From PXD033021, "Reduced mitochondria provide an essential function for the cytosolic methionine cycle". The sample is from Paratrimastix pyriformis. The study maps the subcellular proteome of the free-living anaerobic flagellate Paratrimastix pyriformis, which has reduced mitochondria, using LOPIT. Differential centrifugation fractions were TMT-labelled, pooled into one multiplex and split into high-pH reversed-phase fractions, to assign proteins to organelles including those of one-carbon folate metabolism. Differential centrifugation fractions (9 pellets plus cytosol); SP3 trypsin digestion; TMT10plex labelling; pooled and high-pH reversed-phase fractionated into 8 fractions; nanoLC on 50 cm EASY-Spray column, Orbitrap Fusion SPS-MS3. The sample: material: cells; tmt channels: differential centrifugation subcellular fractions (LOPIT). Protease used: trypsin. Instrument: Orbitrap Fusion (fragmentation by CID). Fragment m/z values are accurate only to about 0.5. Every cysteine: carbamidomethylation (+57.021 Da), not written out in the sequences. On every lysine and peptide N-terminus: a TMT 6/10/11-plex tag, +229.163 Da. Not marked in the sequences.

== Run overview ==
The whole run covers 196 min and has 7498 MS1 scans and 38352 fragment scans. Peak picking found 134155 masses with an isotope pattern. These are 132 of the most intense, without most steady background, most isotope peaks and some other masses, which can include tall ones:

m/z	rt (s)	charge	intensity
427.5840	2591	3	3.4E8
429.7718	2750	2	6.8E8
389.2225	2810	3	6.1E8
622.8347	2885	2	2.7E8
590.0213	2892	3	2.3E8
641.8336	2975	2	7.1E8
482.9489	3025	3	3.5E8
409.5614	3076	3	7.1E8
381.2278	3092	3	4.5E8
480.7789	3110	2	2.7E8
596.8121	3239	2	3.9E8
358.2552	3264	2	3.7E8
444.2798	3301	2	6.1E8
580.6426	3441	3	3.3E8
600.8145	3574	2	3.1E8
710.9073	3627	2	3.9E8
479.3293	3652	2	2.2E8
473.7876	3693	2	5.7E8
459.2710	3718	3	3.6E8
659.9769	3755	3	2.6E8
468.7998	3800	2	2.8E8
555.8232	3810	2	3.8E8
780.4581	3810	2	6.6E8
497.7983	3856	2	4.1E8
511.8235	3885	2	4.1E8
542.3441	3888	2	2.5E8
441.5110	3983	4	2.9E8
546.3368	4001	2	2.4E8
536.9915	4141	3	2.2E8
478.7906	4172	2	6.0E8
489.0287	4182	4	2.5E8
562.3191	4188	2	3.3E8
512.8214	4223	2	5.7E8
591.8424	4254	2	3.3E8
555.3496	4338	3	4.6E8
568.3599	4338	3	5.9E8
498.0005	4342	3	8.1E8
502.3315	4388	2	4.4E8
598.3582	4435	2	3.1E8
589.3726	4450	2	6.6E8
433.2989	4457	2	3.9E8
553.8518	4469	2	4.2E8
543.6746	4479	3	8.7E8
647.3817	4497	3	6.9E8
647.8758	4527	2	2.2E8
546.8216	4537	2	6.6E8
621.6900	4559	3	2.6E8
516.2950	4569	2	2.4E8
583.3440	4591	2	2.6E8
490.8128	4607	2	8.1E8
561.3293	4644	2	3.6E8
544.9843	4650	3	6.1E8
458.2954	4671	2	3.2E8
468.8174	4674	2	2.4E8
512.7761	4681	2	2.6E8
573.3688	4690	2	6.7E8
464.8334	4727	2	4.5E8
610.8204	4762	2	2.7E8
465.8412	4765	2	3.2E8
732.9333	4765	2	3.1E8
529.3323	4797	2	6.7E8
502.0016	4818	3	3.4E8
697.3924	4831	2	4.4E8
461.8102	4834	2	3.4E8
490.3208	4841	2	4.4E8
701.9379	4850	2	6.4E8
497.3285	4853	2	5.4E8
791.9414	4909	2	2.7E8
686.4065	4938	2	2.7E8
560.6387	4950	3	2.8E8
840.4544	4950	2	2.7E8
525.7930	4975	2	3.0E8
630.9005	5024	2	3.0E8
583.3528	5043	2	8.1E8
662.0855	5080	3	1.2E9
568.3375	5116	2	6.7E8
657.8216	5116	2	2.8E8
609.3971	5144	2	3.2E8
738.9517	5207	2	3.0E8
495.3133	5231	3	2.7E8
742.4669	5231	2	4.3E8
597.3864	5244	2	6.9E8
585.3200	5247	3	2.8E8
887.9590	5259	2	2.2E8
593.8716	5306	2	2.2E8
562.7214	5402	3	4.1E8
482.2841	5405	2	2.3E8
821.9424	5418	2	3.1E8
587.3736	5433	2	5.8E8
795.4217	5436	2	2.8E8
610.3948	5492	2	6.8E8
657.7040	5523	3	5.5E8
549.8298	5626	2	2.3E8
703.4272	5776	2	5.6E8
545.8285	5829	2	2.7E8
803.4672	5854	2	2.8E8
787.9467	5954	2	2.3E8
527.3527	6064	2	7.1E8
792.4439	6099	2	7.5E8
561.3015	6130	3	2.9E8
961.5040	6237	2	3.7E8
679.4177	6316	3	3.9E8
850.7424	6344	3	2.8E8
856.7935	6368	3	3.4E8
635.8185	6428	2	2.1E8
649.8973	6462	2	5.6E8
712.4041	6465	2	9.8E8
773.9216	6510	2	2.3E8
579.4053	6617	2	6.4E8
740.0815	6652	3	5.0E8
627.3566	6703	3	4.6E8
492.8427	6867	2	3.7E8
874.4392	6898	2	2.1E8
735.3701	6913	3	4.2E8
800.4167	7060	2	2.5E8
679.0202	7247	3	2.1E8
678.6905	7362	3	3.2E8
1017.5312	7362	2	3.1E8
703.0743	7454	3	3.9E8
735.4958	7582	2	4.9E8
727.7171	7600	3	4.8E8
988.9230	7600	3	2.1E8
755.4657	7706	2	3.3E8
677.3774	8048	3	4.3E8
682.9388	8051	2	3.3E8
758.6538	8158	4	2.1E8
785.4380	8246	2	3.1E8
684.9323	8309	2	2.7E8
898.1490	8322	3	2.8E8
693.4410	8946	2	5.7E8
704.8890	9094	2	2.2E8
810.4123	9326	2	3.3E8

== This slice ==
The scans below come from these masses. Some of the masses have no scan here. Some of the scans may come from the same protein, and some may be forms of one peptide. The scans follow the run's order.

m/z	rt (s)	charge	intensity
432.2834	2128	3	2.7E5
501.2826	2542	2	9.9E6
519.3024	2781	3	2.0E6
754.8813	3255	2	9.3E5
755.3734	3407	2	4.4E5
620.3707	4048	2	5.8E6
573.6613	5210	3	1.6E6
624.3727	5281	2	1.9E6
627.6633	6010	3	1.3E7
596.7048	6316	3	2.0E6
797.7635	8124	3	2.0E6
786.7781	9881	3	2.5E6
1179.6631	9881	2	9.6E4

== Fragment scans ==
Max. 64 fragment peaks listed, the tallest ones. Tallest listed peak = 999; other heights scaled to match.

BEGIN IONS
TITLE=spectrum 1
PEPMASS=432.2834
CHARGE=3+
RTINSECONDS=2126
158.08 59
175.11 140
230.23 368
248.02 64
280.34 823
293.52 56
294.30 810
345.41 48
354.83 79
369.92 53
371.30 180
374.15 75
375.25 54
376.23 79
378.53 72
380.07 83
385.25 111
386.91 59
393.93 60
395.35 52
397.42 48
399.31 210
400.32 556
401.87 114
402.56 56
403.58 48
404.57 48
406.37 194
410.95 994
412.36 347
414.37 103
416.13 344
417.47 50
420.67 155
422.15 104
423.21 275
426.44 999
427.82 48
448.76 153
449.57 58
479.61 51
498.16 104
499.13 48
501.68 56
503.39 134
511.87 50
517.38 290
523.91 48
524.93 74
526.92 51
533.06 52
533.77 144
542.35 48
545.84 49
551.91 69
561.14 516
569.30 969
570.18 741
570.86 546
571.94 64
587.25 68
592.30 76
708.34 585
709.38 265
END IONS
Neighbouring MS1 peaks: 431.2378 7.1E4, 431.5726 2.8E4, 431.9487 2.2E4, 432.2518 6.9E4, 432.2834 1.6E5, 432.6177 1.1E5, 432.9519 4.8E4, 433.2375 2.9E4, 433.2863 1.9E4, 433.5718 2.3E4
Labelled peaks: y1 at 175.11, y4 at 498.16, y6 at 708.34, y6²⁺ at 354.83, b1²⁺ at 294.30, b4²⁺ at 448.76, b5²⁺ at 517.38, b6²⁺ at 561.14, y3 or b3²⁺ at 399.31, p-H2O³⁺ at 426.44, y6+i at 709.38
Leading candidate: KPIVHSR (60%); else something unlisted (40%)
From: Nicotinamide/nicotinate riboside kinase (PAPYR_4717, A0ABQ8UPG2), if the peptide is right

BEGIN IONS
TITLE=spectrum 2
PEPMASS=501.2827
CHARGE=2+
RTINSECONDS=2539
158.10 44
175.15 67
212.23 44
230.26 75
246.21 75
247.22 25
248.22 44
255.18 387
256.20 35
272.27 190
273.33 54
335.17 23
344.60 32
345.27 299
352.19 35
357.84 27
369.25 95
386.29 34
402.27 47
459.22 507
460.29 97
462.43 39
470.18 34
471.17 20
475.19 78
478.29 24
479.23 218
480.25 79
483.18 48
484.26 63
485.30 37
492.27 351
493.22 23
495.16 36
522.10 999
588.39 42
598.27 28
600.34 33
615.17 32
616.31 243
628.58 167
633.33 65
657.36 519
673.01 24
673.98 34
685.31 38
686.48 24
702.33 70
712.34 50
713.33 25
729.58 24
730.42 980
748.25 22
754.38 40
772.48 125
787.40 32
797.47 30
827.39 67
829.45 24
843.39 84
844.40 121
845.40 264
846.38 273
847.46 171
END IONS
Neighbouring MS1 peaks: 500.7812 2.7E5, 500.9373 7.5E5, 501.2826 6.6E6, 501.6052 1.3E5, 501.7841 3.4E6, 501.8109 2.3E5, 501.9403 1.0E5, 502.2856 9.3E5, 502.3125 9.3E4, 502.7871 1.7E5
Labelled peaks: y1 at 175.15, y2 at 272.27, y3 at 386.29, y5 at 600.34, y6 at 657.36, b1 at 345.27, b2 at 402.27, b4 at 616.31, b5 at 730.42, b6 at 827.39, y1-NH3 at 158.10, y2-NH3 at 255.18, y3-NH3 at 369.25, b4-H2O at 598.27, b5-H2O at 712.34, a4 at 588.39, p-H2O²⁺ at 492.27
Leading candidate: DGTLNPR (65%); else something unlisted (35%)
From: Lactate dehydrogenase (PAPYR_7734, A0ABQ8UGB2), if the peptide is right

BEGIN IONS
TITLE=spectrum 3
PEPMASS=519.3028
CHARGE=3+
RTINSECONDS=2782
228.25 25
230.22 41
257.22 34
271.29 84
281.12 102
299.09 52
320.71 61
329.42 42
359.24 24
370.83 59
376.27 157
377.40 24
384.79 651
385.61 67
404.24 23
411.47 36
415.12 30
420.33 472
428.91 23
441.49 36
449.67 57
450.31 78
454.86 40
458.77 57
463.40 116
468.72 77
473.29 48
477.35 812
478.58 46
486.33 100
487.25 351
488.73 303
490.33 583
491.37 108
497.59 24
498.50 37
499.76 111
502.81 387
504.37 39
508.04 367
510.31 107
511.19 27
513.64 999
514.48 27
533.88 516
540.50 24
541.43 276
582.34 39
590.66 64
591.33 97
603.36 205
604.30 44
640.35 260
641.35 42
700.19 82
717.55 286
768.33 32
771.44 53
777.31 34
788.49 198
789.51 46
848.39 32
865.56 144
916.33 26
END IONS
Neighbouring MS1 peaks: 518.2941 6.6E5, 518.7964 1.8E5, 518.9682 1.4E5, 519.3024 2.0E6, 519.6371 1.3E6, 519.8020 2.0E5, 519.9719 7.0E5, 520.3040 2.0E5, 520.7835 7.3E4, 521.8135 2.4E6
Labelled peaks: y2 at 490.33, y3 at 603.36, y4 at 717.55, y5 at 788.49, y6²⁺ at 458.77, y7²⁺ at 508.04, b2 at 404.24, b3 at 541.43, b3²⁺ at 271.29, b4 at 640.35, b4²⁺ at 320.71, b5 at 768.33, b5²⁺ at 384.79, b6²⁺ at 420.33, b7²⁺ at 477.35, b8²⁺ at 533.88, y2-NH3 at 473.29, y1 or a2 at 376.27, p-H2O³⁺ at 513.64, y2+i at 491.37, y3+i at 604.30, b4+i at 641.35, y5+i at 789.51
Leading candidate: SSHVQANLNK (99%)
From: Vesicle transport v-snare protein (PAPYR_6499, A0ABQ8UFC2)

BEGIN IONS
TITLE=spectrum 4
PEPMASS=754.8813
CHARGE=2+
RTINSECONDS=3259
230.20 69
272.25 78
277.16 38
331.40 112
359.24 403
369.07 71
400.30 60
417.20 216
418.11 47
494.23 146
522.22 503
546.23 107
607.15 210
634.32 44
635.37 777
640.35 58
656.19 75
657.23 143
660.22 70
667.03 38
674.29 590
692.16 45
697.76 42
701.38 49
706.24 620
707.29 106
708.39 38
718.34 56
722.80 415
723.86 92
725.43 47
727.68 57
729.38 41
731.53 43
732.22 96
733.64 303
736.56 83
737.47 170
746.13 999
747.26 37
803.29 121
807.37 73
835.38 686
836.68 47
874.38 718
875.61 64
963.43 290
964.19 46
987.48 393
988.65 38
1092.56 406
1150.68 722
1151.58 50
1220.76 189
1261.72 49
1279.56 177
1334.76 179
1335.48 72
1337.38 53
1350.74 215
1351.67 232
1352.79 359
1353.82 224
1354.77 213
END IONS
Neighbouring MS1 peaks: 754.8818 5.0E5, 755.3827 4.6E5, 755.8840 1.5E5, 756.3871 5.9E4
Labelled peaks: y3 at 417.20, y4 at 546.23, y5 at 674.29, y6 at 803.29, y7 at 874.38, y8 at 987.48, y9 at 1150.68, b1 at 359.24, b2 at 522.22, b3 at 635.37, b4 at 706.24, b5 at 835.38, b6 at 963.43, b7 at 1092.56, b8 at 1220.76, b9 at 1334.76, y2-NH3 at 272.25, y3-NH3 at 400.30, y5-NH3 at 657.23, a2 at 494.23, a5 at 807.37, p-H2O²⁺ at 746.13, y3+i at 418.11, b4+i at 707.29, y8+i at 988.65, y9+i at 1151.58
Leading candidate: EYIAEQEQNR (99%)
From: Lactate dehydrogenase (PAPYR_7734, A0ABQ8UGB2)

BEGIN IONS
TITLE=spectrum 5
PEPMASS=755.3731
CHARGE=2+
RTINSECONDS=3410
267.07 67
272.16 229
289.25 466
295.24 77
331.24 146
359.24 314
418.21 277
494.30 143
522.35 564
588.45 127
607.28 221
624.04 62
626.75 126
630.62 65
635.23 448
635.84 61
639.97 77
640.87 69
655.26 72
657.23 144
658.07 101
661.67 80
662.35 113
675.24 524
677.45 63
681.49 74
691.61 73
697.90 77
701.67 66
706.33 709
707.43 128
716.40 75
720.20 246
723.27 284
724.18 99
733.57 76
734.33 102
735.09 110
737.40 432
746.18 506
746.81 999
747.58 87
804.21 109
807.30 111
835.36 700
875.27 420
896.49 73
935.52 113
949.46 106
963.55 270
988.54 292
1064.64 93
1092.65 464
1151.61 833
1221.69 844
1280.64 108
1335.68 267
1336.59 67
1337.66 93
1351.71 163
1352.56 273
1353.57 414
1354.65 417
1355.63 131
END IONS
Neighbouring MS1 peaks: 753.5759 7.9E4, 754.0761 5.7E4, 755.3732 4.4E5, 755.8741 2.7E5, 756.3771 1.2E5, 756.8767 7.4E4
Relative to scan 4, the neutral mass is about 0.98 Da heavier. Recurring here: that scan's b1, b2, b3, b4, b5, b6 and b7.
Labelled peaks: y2 at 289.25, y3 at 418.21, y5 at 675.24, y7 at 875.27, y8 at 988.54, y9 at 1151.61, b1 at 359.24, b2 at 522.35, b3 at 635.23, b4 at 706.33, b5 at 835.36, b6 at 963.55, b7 at 1092.65, b8 at 1221.69, b9 at 1335.68, y2-NH3 at 272.16, a1 at 331.24, a2 at 494.30, a3 at 607.28, a6 at 935.52, a7 at 1064.64, p-H2O²⁺ at 746.81, b4+i at 707.43, b9+i at 1336.59
Leading candidate: EYIAEQEQ(deam)NR (98%)
From: Lactate dehydrogenase (PAPYR_7734, A0ABQ8UGB2)

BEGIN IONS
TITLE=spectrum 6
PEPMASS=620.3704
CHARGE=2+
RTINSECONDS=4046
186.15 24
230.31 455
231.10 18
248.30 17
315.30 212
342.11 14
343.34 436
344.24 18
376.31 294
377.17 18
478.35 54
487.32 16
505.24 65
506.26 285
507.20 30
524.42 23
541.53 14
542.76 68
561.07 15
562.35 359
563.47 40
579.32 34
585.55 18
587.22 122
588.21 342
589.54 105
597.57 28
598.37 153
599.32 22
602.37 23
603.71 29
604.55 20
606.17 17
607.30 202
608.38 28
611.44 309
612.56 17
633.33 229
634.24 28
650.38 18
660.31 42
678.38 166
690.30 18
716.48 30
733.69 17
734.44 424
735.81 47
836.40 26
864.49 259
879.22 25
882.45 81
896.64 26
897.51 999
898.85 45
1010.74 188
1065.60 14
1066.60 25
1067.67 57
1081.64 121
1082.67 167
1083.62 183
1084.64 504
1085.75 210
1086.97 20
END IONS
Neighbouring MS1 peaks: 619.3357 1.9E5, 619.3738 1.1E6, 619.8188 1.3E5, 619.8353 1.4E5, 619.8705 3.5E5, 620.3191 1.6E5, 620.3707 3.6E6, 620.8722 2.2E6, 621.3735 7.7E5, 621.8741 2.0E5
Labelled peaks: y1 at 376.31, y2 at 505.24, y3 at 562.35, y4 at 633.33, y5 at 734.44, y6 at 897.51, b1 at 343.34, b2 at 506.26, b3 at 607.30, b4 at 678.38, b6 at 864.49, y5-H2O at 716.48, b4-H2O at 660.31, a1 at 315.30, a2 at 478.35, a3 at 579.32, a6 at 836.40, p-H2O²⁺ at 611.44, y1+i at 377.17, b2+i at 507.20, y3+i at 563.47, b3+i at 608.38, y4+i at 634.24
Leading candidate: IYTAGEK (99%)
From: Lactate dehydrogenase (PAPYR_7734, A0ABQ8UGB2)

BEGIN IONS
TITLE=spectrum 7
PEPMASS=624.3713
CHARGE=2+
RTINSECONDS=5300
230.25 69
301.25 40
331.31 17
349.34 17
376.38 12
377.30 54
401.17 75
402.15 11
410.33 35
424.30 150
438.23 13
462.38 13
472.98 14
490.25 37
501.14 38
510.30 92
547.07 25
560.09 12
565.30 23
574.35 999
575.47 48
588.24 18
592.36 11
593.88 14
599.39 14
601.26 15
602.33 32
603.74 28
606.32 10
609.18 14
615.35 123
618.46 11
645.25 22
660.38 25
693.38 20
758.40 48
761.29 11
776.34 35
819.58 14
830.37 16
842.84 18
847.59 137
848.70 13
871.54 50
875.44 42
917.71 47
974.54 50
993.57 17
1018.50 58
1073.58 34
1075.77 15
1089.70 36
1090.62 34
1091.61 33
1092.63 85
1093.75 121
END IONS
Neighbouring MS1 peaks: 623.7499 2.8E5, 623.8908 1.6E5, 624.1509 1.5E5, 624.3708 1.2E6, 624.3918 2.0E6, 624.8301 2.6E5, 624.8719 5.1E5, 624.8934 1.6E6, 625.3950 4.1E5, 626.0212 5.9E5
Labelled peaks: y6 at 660.38, b5 at 645.25, b6 at 776.34, b7 at 875.44, b8 at 974.54, b9 at 1073.58, b2-NH3 at 401.17, b6-H2O at 758.40, p-H2O²⁺ at 615.35, b2-NH3+i at 402.15
Leading candidate: TSGLGMVVVR (90%)
From: Lactate dehydrogenase (PAPYR_7734, A0ABQ8UGB2)

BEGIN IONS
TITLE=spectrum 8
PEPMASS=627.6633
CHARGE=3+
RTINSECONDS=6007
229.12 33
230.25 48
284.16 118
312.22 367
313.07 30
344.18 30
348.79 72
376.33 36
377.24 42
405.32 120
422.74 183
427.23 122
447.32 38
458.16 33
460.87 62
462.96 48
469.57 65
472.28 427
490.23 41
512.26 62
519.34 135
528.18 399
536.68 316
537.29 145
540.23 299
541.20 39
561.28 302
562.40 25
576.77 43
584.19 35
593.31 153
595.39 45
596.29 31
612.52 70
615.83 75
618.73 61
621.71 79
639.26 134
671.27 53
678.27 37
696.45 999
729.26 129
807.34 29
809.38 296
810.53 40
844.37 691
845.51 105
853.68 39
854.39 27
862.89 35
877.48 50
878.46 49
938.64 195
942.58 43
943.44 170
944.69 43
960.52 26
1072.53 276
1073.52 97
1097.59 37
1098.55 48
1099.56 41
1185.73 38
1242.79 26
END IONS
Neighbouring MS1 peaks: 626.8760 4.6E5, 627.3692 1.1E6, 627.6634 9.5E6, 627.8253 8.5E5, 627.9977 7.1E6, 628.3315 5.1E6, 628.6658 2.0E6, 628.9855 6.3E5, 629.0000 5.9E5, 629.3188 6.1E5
Labelled peaks: y2 at 312.22, y3 at 427.23, y4 at 540.23, y5 at 639.26, y6²⁺ at 348.79, y7 at 809.38, y7²⁺ at 405.32, y8 at 938.64, y9²⁺ at 519.34, y10²⁺ at 576.77, y11²⁺ at 612.52, b2 at 490.23, b3 at 561.28, b5 at 729.26, b6 at 844.37, b6²⁺ at 422.74, b7 at 943.44, b7²⁺ at 472.28, b8 at 1072.53, b8²⁺ at 536.68, b9 at 1185.73, b9²⁺ at 593.31, b10 at 1242.79, y6-H2O at 678.27, b8-H2O²⁺ at 528.18, y6 or y13²⁺ at 696.45, y4+i at 541.20, b3+i at 562.40, y7+i at 810.53, b6+i at 845.51, b8+i at 1073.52
Leading candidate: MEAPADVELGVIDHR (99%)
From: Vesicle transport v-snare protein (PAPYR_6499, A0ABQ8UFC2)

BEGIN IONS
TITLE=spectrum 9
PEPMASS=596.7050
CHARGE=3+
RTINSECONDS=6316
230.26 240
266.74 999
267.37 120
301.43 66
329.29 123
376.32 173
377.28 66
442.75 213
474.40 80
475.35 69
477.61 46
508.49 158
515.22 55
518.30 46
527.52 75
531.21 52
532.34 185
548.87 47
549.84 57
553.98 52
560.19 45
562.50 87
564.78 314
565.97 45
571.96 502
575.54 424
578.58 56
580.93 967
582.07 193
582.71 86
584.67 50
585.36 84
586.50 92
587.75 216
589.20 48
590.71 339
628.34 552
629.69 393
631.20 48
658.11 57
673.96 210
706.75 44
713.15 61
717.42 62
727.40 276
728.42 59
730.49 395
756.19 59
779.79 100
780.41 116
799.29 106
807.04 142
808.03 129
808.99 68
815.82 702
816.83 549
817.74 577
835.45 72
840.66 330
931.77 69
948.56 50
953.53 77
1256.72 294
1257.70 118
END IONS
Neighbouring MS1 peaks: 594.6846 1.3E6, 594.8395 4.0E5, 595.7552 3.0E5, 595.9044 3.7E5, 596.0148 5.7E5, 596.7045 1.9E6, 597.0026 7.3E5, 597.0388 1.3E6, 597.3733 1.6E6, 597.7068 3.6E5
Labelled peaks: y2 at 532.34, y2²⁺ at 266.74, y5 at 835.45, y6 at 948.56, y7²⁺ at 531.21, y8²⁺ at 580.93, y10²⁺ at 673.96, y11²⁺ at 730.49, b1 at 329.29, b4 at 628.34, b5 at 727.40, b6 at 840.66, b7 at 953.53, b10 at 1256.72, y4-NH3 at 717.42, b9-H2O²⁺ at 562.50, p-H2O³⁺ at 590.71, b5+i at 728.42, b10+i at 1257.70
Leading candidate: VIADVLITSDKR (99%)
From: Lactate dehydrogenase (PAPYR_7734, A0ABQ8UGB2)

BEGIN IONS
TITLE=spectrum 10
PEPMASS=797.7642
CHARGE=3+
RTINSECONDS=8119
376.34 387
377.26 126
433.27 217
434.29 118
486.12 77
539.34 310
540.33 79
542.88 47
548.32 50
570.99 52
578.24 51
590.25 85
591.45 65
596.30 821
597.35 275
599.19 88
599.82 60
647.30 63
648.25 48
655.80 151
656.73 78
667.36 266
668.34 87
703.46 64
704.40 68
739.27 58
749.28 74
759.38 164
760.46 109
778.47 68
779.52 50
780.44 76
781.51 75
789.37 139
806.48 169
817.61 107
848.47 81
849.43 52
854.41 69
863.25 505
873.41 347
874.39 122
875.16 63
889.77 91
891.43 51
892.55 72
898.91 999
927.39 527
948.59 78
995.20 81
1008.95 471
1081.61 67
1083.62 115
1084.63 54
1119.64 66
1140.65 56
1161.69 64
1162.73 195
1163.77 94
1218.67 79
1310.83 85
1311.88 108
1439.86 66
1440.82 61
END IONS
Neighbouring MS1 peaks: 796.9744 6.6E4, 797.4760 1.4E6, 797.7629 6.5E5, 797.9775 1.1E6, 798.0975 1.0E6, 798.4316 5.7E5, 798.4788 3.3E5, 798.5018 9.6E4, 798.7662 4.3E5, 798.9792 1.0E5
Labelled peaks: y1 at 376.34, y2 at 539.34, y3 at 596.30, y4 at 667.36, y5 at 780.44, y8 at 1081.61, b5 at 759.38, b6 at 873.41, b8 at 1083.62, b9 at 1140.65, b9²⁺ at 570.99, b10²⁺ at 599.19, b11 at 1310.83, b11²⁺ at 655.80, b14²⁺ at 806.48, b15²⁺ at 863.25, b16²⁺ at 898.91, b17²⁺ at 927.39, b18²⁺ at 1008.95, y3-H2O at 578.24, b10-H2O²⁺ at 590.25, y1+i at 377.26, y2+i at 540.33, y3+i at 597.35, y4+i at 668.34, b6+i at 874.39, b8+i at 1084.63
Leading candidate: GQCALNPLGGLGEDLAGYK (99%)
From: Lactate dehydrogenase (PAPYR_7734, A0ABQ8UGB2)

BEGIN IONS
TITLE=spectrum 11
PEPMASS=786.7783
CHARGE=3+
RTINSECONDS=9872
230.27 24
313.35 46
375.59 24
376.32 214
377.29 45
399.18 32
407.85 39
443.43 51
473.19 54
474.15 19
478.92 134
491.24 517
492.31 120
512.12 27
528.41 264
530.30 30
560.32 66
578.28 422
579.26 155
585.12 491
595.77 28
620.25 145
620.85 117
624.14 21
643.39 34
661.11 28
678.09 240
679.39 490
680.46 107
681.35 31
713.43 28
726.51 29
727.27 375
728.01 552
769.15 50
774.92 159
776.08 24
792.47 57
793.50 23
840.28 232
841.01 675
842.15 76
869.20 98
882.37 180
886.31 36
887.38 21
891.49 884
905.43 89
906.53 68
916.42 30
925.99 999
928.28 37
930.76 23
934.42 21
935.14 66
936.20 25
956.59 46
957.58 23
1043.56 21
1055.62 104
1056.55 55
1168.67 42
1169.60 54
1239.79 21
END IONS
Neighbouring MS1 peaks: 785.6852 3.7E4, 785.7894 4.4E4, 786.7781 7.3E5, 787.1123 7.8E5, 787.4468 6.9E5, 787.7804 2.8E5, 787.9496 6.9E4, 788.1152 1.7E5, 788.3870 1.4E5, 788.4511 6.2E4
Labelled peaks: y1 at 376.32, y2 at 491.24, y3 at 578.28, y4 at 679.39, y5 at 792.47, y6 at 905.43, y9²⁺ at 595.77, b8 at 956.59, b8²⁺ at 478.92, b9 at 1055.62, b9²⁺ at 528.41, b10 at 1168.67, b10²⁺ at 585.12, b11 at 1239.79, b11²⁺ at 620.25, b12²⁺ at 678.09, b13²⁺ at 727.27, b15²⁺ at 840.28, b16²⁺ at 891.49, y2-H2O at 473.19, b14-H2O²⁺ at 774.92, b16-H2O²⁺ or b16-NH3²⁺ at 882.37, y1+i at 377.29, y2-H2O+i at 474.15, y2+i at 492.31, y3+i at 579.26, y4+i at 680.46, y5+i at 793.50, b8+i at 957.58, b9+i at 1056.55
Leading candidate: GTPAEEAAVIADVLITSDK (99%)
From: Lactate dehydrogenase (PAPYR_7734, A0ABQ8UGB2)

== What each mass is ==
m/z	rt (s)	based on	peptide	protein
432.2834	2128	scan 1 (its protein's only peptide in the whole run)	KPIVHSR (uncertain)	Nicotinamide/nicotinate riboside kinase (A0ABQ8UPG2), if the peptide is right (rests on one peptide)
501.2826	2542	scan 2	DGTLNPR (uncertain)	Lactate dehydrogenase (A0ABQ8UGB2), if the peptide is right
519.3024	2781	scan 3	SSHVQANLNK	Vesicle transport v-snare protein (A0ABQ8UFC2)
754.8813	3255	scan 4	EYIAEQEQNR	Lactate dehydrogenase (A0ABQ8UGB2)
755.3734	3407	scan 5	EYIAEQEQ(deam)NR	Lactate dehydrogenase (A0ABQ8UGB2)
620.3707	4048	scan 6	IYTAGEK	Lactate dehydrogenase (A0ABQ8UGB2)
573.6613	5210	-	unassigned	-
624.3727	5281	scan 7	TSGLGMVVVR	Lactate dehydrogenase (A0ABQ8UGB2)
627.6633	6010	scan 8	MEAPADVELGVIDHR	Vesicle transport v-snare protein (A0ABQ8UFC2)
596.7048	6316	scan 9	VIADVLITSDKR	Lactate dehydrogenase (A0ABQ8UGB2)
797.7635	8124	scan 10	GQCALNPLGGLGEDLAGYK	Lactate dehydrogenase (A0ABQ8UGB2)
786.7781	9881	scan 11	GTPAEEAAVIADVLITSDK	Lactate dehydrogenase (A0ABQ8UGB2)
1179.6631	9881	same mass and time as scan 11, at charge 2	GTPAEEAAVIADVLITSDK	Lactate dehydrogenase (A0ABQ8UGB2)

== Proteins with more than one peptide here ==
- Scans 3 and 8: 2 peptides of Vesicle transport v-snare protein (PAPYR_6499, A0ABQ8UFC2). These scans cover residues 107-121 and 173-182 of its 263 residues.
- Scans 4, 5, 6, 7, 9, 10 and 11: 6 peptides of Lactate dehydrogenase (PAPYR_7734, A0ABQ8UGB2). These scans cover residues 111-130, 195-204, 313-331 and 410-426 of its 1689 residues. Scan 2 may belong here too.